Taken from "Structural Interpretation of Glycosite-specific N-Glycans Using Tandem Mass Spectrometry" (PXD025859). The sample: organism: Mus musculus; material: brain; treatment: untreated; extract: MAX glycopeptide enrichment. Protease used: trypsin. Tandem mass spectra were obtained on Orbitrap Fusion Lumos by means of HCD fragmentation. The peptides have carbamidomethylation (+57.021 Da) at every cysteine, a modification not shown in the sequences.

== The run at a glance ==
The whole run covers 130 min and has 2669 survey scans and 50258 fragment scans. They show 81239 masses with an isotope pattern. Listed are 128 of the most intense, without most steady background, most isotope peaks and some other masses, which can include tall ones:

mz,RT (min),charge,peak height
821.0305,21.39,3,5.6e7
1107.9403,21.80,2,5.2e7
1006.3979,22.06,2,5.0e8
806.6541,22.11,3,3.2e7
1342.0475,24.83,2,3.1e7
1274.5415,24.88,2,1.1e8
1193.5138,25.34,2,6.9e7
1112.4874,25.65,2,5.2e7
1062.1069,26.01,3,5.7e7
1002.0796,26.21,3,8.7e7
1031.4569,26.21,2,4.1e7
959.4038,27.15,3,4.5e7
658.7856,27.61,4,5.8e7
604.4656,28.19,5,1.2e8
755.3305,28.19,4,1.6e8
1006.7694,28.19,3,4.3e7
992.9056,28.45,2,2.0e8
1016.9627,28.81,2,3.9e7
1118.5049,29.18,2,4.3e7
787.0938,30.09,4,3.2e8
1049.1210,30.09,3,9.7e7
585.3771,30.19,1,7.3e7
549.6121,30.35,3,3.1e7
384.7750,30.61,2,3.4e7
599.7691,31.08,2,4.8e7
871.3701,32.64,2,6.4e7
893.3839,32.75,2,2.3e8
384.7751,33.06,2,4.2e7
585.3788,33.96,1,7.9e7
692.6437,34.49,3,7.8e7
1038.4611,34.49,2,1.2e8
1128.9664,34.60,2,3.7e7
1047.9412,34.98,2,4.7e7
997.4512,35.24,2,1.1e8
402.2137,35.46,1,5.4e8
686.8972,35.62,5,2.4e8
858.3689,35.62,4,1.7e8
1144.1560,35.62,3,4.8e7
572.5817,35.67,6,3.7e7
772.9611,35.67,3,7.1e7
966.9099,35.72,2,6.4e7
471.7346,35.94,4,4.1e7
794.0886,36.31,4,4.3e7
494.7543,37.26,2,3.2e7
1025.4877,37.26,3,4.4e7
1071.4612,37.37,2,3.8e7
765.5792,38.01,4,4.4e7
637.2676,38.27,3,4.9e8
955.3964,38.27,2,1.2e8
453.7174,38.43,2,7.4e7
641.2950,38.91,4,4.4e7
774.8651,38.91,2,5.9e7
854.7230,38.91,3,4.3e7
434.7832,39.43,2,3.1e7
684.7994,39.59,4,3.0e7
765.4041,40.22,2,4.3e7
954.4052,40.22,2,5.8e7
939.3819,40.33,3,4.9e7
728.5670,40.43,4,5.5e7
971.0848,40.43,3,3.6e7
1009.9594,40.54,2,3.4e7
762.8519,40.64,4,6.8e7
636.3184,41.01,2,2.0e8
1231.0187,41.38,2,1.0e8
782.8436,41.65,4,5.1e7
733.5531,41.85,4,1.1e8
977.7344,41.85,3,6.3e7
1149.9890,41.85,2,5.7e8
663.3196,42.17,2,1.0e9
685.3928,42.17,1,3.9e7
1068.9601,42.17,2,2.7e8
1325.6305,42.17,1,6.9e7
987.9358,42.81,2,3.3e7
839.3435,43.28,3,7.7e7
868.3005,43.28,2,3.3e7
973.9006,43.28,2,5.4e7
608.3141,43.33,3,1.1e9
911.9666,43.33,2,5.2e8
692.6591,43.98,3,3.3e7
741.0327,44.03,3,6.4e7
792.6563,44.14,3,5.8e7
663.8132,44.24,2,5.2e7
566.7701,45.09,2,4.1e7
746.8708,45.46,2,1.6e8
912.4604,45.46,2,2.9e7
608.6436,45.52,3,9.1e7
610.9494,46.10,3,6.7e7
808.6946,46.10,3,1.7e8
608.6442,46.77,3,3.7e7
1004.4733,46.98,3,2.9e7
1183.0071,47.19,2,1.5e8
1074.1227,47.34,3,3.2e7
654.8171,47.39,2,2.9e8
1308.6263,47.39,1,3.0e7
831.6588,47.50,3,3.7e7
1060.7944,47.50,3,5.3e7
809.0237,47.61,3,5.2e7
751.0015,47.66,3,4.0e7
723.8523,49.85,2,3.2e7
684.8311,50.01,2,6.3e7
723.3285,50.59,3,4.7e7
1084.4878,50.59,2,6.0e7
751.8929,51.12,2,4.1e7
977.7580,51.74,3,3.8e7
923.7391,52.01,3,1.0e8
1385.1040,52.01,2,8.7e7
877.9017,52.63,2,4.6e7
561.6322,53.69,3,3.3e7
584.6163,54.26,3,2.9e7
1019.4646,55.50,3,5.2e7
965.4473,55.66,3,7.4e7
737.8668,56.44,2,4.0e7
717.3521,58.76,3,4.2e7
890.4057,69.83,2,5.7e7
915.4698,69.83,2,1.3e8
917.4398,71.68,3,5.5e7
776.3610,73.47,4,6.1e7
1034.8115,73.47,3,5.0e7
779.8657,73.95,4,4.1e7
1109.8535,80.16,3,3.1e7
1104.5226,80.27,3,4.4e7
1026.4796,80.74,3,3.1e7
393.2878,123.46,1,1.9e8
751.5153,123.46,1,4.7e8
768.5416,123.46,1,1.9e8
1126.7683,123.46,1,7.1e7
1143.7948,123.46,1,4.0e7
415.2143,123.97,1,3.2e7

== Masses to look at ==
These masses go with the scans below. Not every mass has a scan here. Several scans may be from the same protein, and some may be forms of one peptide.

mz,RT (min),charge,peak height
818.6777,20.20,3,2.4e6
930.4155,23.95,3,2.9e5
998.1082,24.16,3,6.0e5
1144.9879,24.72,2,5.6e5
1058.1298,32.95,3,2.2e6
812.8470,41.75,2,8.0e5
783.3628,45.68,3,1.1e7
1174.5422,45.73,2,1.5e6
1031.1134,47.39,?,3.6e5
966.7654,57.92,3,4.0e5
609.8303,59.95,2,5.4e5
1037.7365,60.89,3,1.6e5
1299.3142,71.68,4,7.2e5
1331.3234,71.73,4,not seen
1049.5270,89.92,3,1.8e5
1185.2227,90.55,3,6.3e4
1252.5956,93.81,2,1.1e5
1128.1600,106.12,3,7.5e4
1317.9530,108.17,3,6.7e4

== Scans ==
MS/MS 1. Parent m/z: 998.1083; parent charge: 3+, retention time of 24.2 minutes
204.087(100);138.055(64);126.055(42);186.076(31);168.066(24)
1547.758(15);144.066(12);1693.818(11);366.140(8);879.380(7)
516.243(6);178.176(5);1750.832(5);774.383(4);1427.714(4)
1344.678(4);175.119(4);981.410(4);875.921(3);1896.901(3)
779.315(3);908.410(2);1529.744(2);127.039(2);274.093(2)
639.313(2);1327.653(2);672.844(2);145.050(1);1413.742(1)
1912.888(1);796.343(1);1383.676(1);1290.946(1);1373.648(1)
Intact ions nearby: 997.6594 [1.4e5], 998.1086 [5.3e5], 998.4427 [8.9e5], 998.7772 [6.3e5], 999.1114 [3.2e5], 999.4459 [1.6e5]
Possible identities: no peptide assigned

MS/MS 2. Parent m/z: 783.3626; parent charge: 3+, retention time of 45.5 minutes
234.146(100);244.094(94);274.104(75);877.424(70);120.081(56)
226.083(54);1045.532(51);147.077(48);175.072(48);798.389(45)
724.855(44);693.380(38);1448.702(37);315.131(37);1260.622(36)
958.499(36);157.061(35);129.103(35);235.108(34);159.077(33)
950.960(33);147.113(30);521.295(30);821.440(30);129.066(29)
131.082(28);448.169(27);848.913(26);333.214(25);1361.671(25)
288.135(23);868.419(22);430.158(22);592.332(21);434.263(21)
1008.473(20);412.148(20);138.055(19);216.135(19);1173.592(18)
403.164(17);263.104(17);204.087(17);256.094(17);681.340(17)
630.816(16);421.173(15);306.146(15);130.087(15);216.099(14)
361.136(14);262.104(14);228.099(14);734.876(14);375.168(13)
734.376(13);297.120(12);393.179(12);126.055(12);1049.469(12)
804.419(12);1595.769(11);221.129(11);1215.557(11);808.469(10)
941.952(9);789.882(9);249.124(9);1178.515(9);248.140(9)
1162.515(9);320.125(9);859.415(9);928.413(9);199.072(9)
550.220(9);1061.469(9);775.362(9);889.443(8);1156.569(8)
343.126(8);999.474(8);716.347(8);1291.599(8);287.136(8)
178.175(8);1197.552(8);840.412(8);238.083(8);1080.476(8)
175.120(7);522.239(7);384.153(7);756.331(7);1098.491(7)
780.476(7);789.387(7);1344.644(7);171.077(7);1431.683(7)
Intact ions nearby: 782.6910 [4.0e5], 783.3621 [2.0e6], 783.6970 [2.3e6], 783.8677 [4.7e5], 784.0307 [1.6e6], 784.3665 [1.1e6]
Possible identities:
1) SSSADFGTFSTSQSHQTASTVSK, 0.99
From: Arf-GAP domain and FG repeat-containing protein 1 (Agfg1, Q8K2K6)
Ion assignments: y1 147.113, y2 234.146, y3 333.214, y4 434.263, y5 521.295, y6 592.332, y7 693.380, y8 821.440, y9 958.499, y10 1045.532, y11 1173.592, y12 1260.622, y12²⁺ 630.816, y13 1361.671, y13²⁺ 681.340, y14 1448.702, y14²⁺ 724.855, y15 1595.769, y15²⁺ 798.389, y16²⁺ 848.913, y17²⁺ 877.424, y18²⁺ 950.960, y19²⁺ 1008.473, b2 175.072, b3 262.104, b5 448.169, y1-H2O 129.103, y1-NH3 130.087, y2-H2O 216.135, y8-NH3 804.419, y11-NH3 1156.569, y13-NH3 1344.644, y14-NH3 1431.683, y14-NH3²⁺ 716.347, y15-H2O²⁺ 789.387, y15-NH3²⁺ 789.882, y17-H2O²⁺ 868.419, y18-H2O²⁺ 941.952, y19-H2O²⁺ 999.474, b2-H2O 157.061, b3-H2O 244.094, b4-H2O 315.131, b5-H2O 430.158, a2 147.077, int(SA-CO) 131.082, int(SA) 159.077, int(SQ) 216.099, int(TF-CO) 221.129, int(FS) 235.108, int(TF) 249.124, int(SAD-H2O) 256.094, int(DF) 263.104, int(SAD) 274.104, int(FGT-H2O) 288.135, int(FGT) 306.146, int(DFG) 320.125, int(SSAD) 361.136, int(GTFS) 393.179, int(SADF) 421.173, imm(F) 120.081

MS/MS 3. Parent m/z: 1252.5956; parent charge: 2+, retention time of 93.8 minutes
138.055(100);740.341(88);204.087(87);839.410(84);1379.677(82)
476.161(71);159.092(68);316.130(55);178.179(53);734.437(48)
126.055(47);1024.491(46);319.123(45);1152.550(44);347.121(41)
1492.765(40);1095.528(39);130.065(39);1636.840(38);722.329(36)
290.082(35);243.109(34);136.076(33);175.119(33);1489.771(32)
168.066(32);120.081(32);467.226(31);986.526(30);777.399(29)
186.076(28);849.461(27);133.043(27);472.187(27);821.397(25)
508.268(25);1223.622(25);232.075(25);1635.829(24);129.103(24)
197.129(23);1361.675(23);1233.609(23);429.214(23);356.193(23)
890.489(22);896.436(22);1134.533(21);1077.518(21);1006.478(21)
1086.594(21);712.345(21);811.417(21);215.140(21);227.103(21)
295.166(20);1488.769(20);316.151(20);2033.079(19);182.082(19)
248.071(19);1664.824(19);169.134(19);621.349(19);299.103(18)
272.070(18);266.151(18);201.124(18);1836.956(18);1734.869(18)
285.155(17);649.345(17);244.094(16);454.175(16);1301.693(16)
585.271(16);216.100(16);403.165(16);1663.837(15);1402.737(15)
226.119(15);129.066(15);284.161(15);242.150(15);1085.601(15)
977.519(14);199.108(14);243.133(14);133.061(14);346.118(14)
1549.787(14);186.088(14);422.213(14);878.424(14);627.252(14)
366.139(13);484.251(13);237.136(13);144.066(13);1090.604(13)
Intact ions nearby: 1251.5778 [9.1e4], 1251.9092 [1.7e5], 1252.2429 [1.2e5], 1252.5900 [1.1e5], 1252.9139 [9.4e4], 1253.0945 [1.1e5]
Possible identities:
1) ECISIHVGQAGVQIGNACWELY, 0.99
From: Tubulin alpha-1A chain (Tuba1a, P68369) (or a close relative)
Ion assignments: y1 182.082, y2 295.166, b2 290.082, b3 403.165, b6 740.341, b7 839.410, b8 896.436, b9 1024.491, b10 1095.528, b11 1152.550, b13 1379.677, b14 1492.765, b15 1549.787, b16 1663.837, b17 1734.869, b2-H2O 272.070, b4-H2O 472.187, b5-H2O 585.271, b6-H2O 722.329, b7-H2O 821.397, b8-H2O 878.424, b9-H2O 1006.478, b10-H2O 1077.518, b11-H2O 1134.533, b12-H2O 1233.609, b13-H2O 1361.675, a6 712.345, a7 811.417, a16 1635.829, int(GNA) 243.109, int(VGQ) 285.155, int(NAC) 346.118, int(VGQA) 356.193, int(HVGQ) 422.213, int(WEL) 429.214, int(CWE) 476.161, imm(C(cam)) 133.043, imm(Y) 136.076, imm(W) 159.092, a16 M+1 1636.840

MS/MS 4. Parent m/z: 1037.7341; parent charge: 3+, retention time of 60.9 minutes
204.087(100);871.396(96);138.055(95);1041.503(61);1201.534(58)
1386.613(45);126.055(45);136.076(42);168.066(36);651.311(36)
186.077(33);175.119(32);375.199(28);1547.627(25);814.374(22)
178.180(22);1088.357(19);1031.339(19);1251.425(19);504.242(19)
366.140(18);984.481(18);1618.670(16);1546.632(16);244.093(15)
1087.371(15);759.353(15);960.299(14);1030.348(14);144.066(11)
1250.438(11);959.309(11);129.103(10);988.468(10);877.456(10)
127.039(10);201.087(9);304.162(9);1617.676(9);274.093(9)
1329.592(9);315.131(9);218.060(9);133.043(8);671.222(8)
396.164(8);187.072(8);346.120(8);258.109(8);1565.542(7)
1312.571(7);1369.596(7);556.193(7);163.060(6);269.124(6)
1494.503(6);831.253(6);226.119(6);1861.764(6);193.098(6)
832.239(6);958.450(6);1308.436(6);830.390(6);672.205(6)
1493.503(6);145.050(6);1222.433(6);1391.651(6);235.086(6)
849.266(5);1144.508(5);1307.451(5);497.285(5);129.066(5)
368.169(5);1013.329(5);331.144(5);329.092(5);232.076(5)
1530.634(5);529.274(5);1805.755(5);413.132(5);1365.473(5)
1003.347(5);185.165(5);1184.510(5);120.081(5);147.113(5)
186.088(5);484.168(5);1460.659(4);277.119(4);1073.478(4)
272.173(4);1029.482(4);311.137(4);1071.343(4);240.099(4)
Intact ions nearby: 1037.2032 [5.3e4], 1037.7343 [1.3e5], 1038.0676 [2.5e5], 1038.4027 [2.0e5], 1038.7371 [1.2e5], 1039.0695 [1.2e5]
Possible identities:
1) GGSGHCDCQ[Deamidated]AGYGGEACGQCGLGYFEAER, 0.90
From: Protein disulfide isomerase Creld1 (Creld1, Q91XD7)
Ion assignments: y1 175.119, y2 304.162, y3 375.199, y4 504.242, y5 651.311, y6 814.374, y7 871.396, y8 984.481, y9 1041.503, y10 1201.534, y11 1329.592, y12 1386.613, y13 1546.632, y14 1617.676, b5 396.164, b6 556.193, b7 671.222, b8 831.253, b9 960.299, b10 1031.339, b11 1088.357, b12 1251.425, b13 1308.436, b14 1365.473, b15 1494.503, b16 1565.542, y10-NH3 1184.510, y11-NH3 1312.571, y12-NH3 1369.596, b10-H2O 1013.329, b24-NH3²⁺ 1222.433, a5 368.169, int(AG) 129.066, int(GQ) 186.088, int(GE) 187.072, int(Q[Deamidated]A) 201.087, int(CG) 218.060, int(AC) 232.076, int(GGE) 244.093, int(Q[Deamidated]AG) 258.109, int(FE) 277.119, int(YF) 311.137, int(GGEA) 315.131, int(CGL) 331.144, int(CGQ) 346.120, imm(F) 120.081, imm(C(cam)) 133.043, imm(Y) 136.076, y13 M+1 1547.627, y14 M+1 1618.670

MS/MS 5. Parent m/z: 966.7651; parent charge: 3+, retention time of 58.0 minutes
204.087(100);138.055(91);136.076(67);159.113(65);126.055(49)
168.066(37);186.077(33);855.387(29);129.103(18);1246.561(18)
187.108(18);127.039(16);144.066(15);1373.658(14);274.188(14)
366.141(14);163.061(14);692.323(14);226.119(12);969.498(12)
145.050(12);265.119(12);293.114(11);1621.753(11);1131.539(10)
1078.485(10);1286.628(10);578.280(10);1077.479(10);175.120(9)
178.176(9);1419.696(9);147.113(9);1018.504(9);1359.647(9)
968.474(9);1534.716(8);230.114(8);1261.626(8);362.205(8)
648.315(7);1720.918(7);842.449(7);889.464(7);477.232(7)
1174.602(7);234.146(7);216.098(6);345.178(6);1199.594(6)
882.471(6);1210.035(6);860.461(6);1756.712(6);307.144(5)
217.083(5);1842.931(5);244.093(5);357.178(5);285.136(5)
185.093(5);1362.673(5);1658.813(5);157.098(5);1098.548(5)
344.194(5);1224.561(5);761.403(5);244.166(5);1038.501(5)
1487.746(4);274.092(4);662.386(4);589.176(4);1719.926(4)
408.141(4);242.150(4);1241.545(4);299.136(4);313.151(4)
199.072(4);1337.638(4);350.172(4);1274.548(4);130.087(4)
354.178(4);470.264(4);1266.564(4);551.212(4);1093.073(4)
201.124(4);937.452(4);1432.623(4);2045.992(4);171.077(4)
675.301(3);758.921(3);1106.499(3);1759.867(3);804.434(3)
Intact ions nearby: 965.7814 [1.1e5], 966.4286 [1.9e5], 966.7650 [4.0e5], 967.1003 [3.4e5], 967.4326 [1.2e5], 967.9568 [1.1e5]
Possible identities:
1) LEN[Glycan:HexNAc2Hex4]LSSTESGYTATLTR as its M+1 isotope, 0.90
From: Lysosomal alpha-glucosidase (Gaa, P70699)
Ion assignments: y1 175.120, y6 662.386, y8 882.471, y9 969.498, y10 1098.548, y11 1199.594, y12 1286.628, y13 1373.658, b3 357.178, b4 470.264, HexNAc fragment 138.055, HexNAc fragment 144.066, HexNAc-2H2O 168.066, HexNAc-H2O 186.077, HexNAc 204.087, HexHexNAc 366.141, Y0 1842.931, Y1 2045.992, imm(Y) 136.076

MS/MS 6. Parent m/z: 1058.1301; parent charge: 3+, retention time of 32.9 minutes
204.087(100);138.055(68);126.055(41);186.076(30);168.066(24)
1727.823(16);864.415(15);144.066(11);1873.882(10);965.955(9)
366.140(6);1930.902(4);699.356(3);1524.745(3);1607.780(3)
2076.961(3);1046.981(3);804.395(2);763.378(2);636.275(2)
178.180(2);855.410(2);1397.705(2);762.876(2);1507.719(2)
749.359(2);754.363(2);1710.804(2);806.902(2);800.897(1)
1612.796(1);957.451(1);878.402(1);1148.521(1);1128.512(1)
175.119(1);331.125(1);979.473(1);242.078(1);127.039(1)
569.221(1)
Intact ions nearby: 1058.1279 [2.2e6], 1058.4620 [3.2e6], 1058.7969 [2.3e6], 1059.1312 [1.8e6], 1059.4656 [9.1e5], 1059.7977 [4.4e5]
Possible identities:
1) DSGAPAHLESNATVR carrying about 1648 Da of N-glycan of unsettled composition, 0.90
From: Protocadherin-17 (PCDH17, O14917, Homo sapiens)
Ion assignments: y1 175.119, b4 331.125, b7 636.275, b8 749.359, b9 878.402, b3-H2O 242.078, HexNAc fragment 138.055, HexNAc fragment 144.066, HexNAc-2H2O 168.066, HexNAc-H2O 186.076, HexNAc 204.087, HexHexNAc 366.140, Y0²⁺ 762.876, Y1²⁺ 864.415, Y2²⁺ 965.955, Y3²⁺ 1046.981, Y0 1524.745, Y1 1727.823, Y1+Fuc 1873.882, Y2 1930.902, Y2+Fuc 2076.961, Y0²⁺ M+1 763.378

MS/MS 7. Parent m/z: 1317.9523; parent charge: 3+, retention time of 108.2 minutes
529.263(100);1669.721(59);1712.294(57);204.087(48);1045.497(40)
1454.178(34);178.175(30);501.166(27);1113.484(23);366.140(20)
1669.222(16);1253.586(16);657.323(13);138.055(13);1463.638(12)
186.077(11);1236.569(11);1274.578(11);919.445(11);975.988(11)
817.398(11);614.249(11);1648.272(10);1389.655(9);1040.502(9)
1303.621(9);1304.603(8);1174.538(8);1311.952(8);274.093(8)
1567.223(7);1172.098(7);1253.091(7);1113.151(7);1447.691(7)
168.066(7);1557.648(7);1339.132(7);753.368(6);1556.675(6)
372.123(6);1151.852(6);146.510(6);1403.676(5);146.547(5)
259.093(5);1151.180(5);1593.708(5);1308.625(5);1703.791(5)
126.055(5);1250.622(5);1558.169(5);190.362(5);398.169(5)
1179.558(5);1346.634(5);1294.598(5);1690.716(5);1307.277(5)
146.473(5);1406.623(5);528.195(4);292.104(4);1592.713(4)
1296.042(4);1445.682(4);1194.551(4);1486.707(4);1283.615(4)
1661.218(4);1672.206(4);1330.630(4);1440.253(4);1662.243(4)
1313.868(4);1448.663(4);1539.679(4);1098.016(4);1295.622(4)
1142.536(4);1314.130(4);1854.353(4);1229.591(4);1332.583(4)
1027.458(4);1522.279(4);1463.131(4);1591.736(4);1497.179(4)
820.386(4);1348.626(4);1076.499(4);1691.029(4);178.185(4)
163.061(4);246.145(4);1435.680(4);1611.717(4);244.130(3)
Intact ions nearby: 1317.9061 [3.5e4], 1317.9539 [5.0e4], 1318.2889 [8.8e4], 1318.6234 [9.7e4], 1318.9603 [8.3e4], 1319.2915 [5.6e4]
Possible identities:
1) KDPEERPTFEYLQGFLEDYFTATEPQYQPGENL, 0.99
From: Tyrosine-protein kinase Fyn (Fyn, P39688)
Ion assignments: y2 246.145, y5 529.263, y6 657.323, y7 820.386, y9 1045.497, y10 1174.538, y12 1346.634, y13 1447.691, b2 244.130, b10 1229.591, b12²⁺ 753.368, b13²⁺ 817.398, b15²⁺ 919.445, b16²⁺ 975.988, b17²⁺ 1040.502, b18²⁺ 1098.016, b19²⁺ 1179.558, b20²⁺ 1253.091, b21²⁺ 1303.621, b22²⁺ 1339.132, b23²⁺ 1389.655, b24²⁺ 1454.178, b27²⁺ 1648.272, b28²⁺ 1712.294, b21-H2O²⁺ 1294.598, b22-NH3²⁺ 1330.630, b28-NH3²⁺ 1703.791, precursor-H2O³⁺ 1311.952, int(EE) 259.093, int(PGEN) 398.169, b20²⁺ M+1 1253.586

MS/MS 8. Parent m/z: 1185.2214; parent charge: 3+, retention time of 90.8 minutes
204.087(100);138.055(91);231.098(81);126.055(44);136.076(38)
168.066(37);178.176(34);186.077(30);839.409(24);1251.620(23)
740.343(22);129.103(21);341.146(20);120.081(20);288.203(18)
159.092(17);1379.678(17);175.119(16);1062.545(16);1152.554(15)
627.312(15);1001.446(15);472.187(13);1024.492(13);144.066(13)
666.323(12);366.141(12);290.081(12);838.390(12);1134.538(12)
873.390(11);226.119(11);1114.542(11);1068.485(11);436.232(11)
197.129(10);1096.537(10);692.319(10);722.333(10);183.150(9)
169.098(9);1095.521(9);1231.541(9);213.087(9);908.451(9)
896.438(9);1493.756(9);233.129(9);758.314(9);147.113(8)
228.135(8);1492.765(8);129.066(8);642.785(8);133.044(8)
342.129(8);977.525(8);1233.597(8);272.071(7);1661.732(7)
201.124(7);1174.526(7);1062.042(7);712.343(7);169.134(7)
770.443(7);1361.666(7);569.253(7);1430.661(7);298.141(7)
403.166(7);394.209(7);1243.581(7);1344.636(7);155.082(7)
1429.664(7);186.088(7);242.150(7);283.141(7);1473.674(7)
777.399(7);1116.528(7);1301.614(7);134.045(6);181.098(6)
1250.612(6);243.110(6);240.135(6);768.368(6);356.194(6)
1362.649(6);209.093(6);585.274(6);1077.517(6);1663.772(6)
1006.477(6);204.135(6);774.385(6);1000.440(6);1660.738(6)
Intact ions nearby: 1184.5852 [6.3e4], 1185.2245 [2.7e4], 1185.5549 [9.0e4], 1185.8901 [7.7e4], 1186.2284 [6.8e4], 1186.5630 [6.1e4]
Compared with scan 3, the neutral mass is about 1049.47 Da heavier. The peaks in common include scan 3's b6, b7, b8, b9, b10, b11, b13 and b14. Moved by the same mass: scan 3's y1 to 1231.541 (y10 here), y2 to 1344.636 (y11 here).
Possible identities:
1) ECISIHVGQAGVQIGNACWELYCLEHGIQPD, 0.99
From: Tubulin alpha-1A chain (Tuba1a, P68369) (or a close relative)
Ion assignments: y1 134.045, y2 231.098, y6 666.323, y8 908.451, y9 1068.485, y10 1231.541, y11 1344.636, y12 1473.674, b2 290.081, b3 403.166, b6 740.343, b7 839.409, b8 896.438, b9 1024.492, b10 1095.521, b11 1152.554, b12 1251.620, b13 1379.678, b14 1492.765, b22²⁺ 1243.581, y2-H2O 213.087, y3-H2O 341.146, y3-NH3 342.129, b2-H2O 272.071, b4-H2O 472.187, b5-H2O 585.274, b6-H2O 722.333, b9-H2O 1006.477, b10-H2O 1077.517, b11-H2O 1134.538, b12-H2O 1233.597, b13-H2O 1361.666, b13-NH3 1362.649, a6 712.343, int(AGV) 228.135, int(GNA) 243.110, int(VGQA) 356.194, int(HGIQ) 436.232, imm(C(cam)) 133.044, imm(Y) 136.076, imm(W) 159.092, b14 M+1 1493.756

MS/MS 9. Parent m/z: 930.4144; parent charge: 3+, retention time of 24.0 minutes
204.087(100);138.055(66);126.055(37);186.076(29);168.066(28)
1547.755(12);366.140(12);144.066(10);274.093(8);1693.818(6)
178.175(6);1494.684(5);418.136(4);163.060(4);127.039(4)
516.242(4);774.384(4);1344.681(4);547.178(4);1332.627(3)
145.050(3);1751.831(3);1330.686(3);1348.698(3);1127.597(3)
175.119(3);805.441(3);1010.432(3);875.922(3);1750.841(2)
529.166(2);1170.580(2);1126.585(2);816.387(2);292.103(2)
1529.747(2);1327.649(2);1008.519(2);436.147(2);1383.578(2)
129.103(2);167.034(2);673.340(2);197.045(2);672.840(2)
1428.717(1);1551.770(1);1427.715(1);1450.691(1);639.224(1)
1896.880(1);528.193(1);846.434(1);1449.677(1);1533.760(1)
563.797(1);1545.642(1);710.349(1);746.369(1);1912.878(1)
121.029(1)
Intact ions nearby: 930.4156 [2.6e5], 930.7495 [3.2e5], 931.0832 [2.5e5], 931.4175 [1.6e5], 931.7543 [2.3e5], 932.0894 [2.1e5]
Possible identities:
1) EIANATTKPEDR plus an N-glycan near 1445 Da; its composition is open, 0.90
From: Neprilysin (Mme, Q61391)
Ion assignments: y1 175.119, y4 516.242, y7 846.434, b11 1170.580, HexNAc fragment 138.055, HexNAc fragment 144.066, HexNAc-2H2O 168.066, HexNAc-H2O 186.076, HexNAc 204.087, HexHexNAc 366.140, Hex2HexNAc 528.193, Y0²⁺ 672.840, Y1²⁺ 774.384, Y2²⁺ 875.922, Y0 1344.681, Y1 1547.755, Y1+Fuc 1693.818, Y2 1750.841, Y2+Fuc 1896.880, Y3 1912.878, Y0²⁺ M+1 673.340, Y2 M+1 1751.831

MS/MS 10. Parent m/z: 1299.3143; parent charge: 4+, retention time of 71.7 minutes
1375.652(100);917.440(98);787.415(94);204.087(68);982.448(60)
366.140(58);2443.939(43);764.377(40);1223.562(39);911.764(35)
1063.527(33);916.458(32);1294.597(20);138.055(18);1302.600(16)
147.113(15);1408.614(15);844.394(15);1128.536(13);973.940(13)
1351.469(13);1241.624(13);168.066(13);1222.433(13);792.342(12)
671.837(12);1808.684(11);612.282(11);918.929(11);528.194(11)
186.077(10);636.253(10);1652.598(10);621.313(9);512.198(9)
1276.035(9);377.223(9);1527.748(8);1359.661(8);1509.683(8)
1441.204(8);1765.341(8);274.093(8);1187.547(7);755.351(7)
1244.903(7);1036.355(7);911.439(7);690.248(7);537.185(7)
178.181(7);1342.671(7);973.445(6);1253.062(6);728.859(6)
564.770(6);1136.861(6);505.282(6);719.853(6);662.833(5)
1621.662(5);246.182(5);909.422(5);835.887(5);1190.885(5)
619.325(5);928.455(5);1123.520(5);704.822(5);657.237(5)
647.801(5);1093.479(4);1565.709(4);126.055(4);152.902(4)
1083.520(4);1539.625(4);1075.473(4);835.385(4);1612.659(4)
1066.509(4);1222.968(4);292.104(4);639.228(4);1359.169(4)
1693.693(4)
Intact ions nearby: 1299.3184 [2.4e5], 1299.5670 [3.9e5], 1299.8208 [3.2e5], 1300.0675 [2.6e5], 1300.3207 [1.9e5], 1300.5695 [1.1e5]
Possible identities: unidentified

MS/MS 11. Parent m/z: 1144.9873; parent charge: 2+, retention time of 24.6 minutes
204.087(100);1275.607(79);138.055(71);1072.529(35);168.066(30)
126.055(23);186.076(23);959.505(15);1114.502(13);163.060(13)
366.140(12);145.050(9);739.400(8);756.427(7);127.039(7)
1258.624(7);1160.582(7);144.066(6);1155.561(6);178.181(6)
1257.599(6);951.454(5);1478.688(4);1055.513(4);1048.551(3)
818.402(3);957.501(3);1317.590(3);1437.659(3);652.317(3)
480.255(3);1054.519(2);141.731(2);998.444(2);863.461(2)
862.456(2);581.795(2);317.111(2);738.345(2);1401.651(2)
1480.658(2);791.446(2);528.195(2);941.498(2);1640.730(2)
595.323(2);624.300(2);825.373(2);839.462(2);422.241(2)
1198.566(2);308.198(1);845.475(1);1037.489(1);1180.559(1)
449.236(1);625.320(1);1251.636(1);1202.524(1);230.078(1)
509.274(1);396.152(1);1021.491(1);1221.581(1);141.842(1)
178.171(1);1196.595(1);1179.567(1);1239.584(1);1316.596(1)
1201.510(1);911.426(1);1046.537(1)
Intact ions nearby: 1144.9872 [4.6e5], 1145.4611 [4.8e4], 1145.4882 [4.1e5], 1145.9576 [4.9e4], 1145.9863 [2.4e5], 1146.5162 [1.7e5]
Possible identities:
1) DGGSPPLNSTK carrying about 1216 Da of N-glycan of unsettled composition, 0.90
From: Protocadherin-17 (PCDH17, O14917, Homo sapiens)
Ion assignments: y4 449.236, y7 756.427, y10 957.501, b3 230.078, b4 317.111, b7 624.300, b8 738.345, b9 825.373, y7-NH3 739.400, b5-H2O 396.152, HexNAc fragment 138.055, HexNAc fragment 144.066, HexNAc-2H2O 168.066, HexNAc-H2O 186.076, HexNAc 204.087, HexHexNAc 366.140, Hex2HexNAc 528.195, Y0 1072.529, Y1 1275.607, Y2 1478.688, Y3 1640.730, int(PPL) 308.198, int(PPLN) 422.241, int(PPLNS) 509.274

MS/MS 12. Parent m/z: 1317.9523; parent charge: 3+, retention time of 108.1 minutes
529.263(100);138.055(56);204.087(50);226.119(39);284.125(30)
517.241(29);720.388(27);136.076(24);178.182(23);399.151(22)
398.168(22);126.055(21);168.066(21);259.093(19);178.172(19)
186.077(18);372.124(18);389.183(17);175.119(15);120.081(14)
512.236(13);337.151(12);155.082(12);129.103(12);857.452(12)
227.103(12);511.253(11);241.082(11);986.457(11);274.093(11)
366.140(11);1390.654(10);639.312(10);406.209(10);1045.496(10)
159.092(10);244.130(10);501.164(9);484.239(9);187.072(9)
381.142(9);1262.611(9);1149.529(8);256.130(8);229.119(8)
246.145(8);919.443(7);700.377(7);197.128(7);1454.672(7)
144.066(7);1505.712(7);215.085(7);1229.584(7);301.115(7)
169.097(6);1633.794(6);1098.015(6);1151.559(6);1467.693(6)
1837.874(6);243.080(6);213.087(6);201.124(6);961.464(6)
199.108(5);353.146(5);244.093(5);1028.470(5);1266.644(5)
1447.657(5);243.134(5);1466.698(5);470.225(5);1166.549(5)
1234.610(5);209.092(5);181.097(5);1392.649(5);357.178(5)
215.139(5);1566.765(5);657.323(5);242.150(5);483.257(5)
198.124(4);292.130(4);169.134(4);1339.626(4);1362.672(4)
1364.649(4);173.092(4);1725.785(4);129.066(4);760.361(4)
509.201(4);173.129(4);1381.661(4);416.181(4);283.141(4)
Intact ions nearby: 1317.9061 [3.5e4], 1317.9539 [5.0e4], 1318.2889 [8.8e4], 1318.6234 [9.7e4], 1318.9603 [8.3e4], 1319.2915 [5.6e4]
Same precursor as scan 7 and at about the same time. The peaks in common include scan 7's b2, b10, b15²⁺, b18²⁺, y2, y5, y6 and y9.
Possible identities:
1) KDPEERPTFEYLQGFLEDYFTATEPQYQPGENL, 0.90
From: Tyrosine-protein kinase Fyn (Fyn, P39688)
Ion assignments: y2 246.145, y5 529.263, y6 657.323, y9 1045.496, y13 1447.657, b2 244.130, b4 470.225, b10 1229.584, b11 1392.649, b12 1505.712, b13 1633.794, b15 1837.874, b15²⁺ 919.443, b18²⁺ 1098.015, y2-NH3 229.119, y3-H2O 357.178, y5-H2O 511.253, y5-NH3 512.236, y6-H2O 639.312, y9-NH3 1028.470, b2-H2O 226.119, b2-NH3 227.103, a11 1364.649, int(QPG) 283.141, int(PGE) 284.125, int(GEN) 301.115, int(PQY) 389.183, int(PGEN) 398.168, int(PQYQ) 517.241, imm(F) 120.081, imm(Y) 136.076

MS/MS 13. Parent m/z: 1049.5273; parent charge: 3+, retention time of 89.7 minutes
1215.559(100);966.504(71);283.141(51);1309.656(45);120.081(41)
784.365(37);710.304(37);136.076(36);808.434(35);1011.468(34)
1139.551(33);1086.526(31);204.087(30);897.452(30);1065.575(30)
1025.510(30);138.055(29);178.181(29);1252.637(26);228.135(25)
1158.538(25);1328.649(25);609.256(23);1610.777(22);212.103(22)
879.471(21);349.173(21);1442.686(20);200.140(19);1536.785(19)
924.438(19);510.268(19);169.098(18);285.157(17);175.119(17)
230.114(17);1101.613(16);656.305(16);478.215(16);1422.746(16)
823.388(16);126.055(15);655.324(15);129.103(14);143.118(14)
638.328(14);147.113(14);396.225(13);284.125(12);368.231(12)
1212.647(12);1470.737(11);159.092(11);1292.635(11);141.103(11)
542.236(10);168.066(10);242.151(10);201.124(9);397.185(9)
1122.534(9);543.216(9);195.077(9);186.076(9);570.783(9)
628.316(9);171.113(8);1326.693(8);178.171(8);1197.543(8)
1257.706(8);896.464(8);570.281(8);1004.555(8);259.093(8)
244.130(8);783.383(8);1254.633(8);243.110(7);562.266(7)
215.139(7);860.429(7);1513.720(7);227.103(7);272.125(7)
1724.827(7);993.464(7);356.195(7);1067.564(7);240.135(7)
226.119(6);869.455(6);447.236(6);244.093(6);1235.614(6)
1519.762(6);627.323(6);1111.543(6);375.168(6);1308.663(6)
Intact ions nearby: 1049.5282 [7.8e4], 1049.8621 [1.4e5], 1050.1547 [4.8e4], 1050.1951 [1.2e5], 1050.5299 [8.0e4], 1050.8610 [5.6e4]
Possible identities:
1) FQ[Deamidated]EHLQLQNLGINPANIGFSTLTMESDK, 0.65
2) FQEHLQ[Deamidated]LQNLGINPANIGFSTLTMESDK, 0.30
Same sequence; the site is what is uncertain.
From: Clathrin heavy chain 1 (Cltc, Q68FD5)
Ion assignments (best match): y1 147.113, y3 349.173, y4 478.215, y5 609.256, y6 710.304, y7 823.388, y8 924.438, y9 1011.468, y10 1158.538, y11 1215.559, y12 1328.649, y13 1442.686, y14 1513.720, y15 1610.777, y16 1724.827, b4 543.216, b5 656.305, b6 784.365, b7 897.452, b8 1025.510, b9 1139.551, b9²⁺ 570.281, b10 1252.637, b11 1309.656, b12 1422.746, b13 1536.785, b17²⁺ 966.504, y1-H2O 129.103, y2-H2O 244.130, y9-H2O 993.464, y11-H2O 1197.543, b9-NH3 1122.534, b10-NH3 1235.614, b11-NH3 1292.635, b13-NH3 1519.762, a7 869.455, int(PA-CO) 141.103, int(LG-CO) 143.118, int(PA) 169.098, int(LG) 171.113, int(NL-CO) 200.140, int(NP) 212.103, int(TL) 215.139, int(NL) 228.135, int(LQ) 242.151, int(QN) 243.110, int(Q[Deamidated]E) 259.093, int(NPA) 283.141, int(NLG) 285.157, int(LQN) 356.195, int(INPA) 396.225, int(NPAN) 397.185, imm(F) 120.081, b9²⁺ M+1 570.783

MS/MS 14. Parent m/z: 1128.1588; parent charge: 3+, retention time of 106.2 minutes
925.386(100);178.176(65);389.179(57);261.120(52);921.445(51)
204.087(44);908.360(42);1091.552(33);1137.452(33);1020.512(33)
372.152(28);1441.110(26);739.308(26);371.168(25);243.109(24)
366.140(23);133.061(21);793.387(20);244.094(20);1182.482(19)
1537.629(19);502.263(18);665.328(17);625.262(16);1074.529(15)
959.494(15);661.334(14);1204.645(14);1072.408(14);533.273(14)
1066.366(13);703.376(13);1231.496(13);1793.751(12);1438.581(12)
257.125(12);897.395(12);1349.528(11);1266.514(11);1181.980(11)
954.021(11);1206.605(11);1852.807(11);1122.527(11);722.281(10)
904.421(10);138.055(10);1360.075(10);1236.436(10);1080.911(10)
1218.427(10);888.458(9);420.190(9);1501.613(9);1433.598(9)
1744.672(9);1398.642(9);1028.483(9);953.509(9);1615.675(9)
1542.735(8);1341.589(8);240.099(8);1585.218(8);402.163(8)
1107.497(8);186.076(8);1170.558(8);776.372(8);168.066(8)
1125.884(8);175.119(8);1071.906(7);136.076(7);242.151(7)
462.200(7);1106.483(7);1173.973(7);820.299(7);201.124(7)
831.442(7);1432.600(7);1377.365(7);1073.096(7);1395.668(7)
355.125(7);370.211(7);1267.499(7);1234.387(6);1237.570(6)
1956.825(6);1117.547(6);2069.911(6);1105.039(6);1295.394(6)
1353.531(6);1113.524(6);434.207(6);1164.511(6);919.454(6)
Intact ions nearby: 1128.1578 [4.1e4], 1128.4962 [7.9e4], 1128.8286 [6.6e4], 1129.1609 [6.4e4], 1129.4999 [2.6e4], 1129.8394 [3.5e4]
Possible identities:
1) AQDFYNWPDESFDEMDSTLAVQQYIQQN, 0.99
From: MOB-like protein phocein (Mob4, Q6PEB6)
Ion assignments: y1 133.061, y2 261.120, y3 389.179, y4 502.263, y5 665.328, y6 793.387, y7 921.445, y8 1020.512, y9 1091.552, y10 1204.645, b4 462.200, b5 625.262, b6 739.308, b7 925.386, b10 1266.514, b11 1353.531, b14 1744.672, y2-H2O 243.109, y2-NH3 244.094, y3-H2O 371.168, y3-NH3 372.152, y7-NH3 904.421, y9-NH3 1074.529, b6-NH3 722.281, b7-NH3 908.360, a4 434.207, a7 897.395, int(IQ) 242.151, int(QQ) 257.125, int(IQQ) 370.211, int(QQY) 420.190, int(QQYI) 533.273, imm(Y) 136.076

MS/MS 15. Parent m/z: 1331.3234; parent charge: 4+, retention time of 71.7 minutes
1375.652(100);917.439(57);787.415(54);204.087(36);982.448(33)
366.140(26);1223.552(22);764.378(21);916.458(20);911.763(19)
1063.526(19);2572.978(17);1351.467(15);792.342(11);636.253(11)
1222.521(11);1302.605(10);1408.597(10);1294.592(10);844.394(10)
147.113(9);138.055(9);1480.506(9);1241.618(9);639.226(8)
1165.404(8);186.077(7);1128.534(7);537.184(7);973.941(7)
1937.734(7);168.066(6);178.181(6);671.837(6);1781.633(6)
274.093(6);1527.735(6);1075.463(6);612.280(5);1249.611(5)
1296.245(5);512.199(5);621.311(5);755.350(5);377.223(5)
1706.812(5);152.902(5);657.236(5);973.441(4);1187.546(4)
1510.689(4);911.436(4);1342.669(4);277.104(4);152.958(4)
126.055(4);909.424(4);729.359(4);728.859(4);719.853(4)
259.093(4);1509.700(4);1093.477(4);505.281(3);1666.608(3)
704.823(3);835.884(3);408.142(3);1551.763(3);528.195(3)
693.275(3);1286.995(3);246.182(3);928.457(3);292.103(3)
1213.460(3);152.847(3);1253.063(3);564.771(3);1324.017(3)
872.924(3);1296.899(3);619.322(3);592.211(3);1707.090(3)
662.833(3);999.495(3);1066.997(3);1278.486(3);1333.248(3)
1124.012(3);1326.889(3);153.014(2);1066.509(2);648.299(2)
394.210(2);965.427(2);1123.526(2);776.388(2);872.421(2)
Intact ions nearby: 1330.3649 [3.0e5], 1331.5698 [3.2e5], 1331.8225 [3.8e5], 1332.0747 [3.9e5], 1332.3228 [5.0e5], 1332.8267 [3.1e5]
Possible identities: unidentified

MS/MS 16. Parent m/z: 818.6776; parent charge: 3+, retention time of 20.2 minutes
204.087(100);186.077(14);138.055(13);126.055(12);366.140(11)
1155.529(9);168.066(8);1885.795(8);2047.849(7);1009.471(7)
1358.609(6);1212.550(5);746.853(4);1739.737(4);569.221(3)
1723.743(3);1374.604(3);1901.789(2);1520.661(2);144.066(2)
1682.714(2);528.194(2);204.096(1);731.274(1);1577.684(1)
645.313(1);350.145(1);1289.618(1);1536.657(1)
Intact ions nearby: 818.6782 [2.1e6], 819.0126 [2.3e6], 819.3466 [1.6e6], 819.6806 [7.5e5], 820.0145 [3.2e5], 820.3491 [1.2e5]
Possible identities: no reliable match

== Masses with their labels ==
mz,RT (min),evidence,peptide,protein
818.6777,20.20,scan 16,not assigned,-
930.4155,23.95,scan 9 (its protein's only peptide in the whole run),EIANATTKPEDR plus an N-glycan near 1445 Da; its composition is open,Mme (rests on one peptide)
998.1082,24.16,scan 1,not assigned,-
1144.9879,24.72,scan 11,DGGSPPLNSTK carrying about 1216 Da of N-glycan of unsettled composition,PCDH17
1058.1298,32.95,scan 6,DSGAPAHLESNATVR plus an N-glycan near 1648 Da; its composition is open,PCDH17
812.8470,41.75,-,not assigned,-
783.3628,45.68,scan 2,SSSADFGTFSTSQSHQTASTVSK,Agfg1
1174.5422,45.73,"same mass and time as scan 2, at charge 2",SSSADFGTFSTSQSHQTASTVSK,Agfg1
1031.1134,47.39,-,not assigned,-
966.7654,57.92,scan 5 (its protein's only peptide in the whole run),LEN[Glycan:HexNAc2Hex4]LSSTESGYTATLTR as its M+1 isotope,Gaa (rests on one peptide)
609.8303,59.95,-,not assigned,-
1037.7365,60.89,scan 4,GGSGHCDCQ[Deamidated]AGYGGEACGQCGLGYFEAER,Creld1
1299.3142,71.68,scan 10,not assigned,-
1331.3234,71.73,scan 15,not assigned,-
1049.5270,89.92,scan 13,FQ[Deamidated]EHLQLQNLGINPANIGFSTLTMESDK (site uncertain),Cltc
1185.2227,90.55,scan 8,ECISIHVGQAGVQIGNACWELYCLEHGIQPD,Tuba1a (or a close relative)
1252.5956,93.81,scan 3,ECISIHVGQAGVQIGNACWELY,Tuba1a (or a close relative)
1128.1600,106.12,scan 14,AQDFYNWPDESFDEMDSTLAVQQYIQQN,Mob4
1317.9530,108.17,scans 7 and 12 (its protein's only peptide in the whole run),KDPEERPTFEYLQGFLEDYFTATEPQYQPGENL,Fyn (rests on one peptide)

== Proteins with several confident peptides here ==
- Scans 3 and 8: 2 peptides of Tubulin alpha-1A chain (Tuba1a, P68369). These scans cover residues 3-33 of its 451 residues. Each could also come from a close relative.
- Scans 6 and 11: 2 peptides of Protocadherin-17 (PCDH17, O14917, Homo sapiens). These scans cover residues 446-456 and 556-570 of its 1159 residues.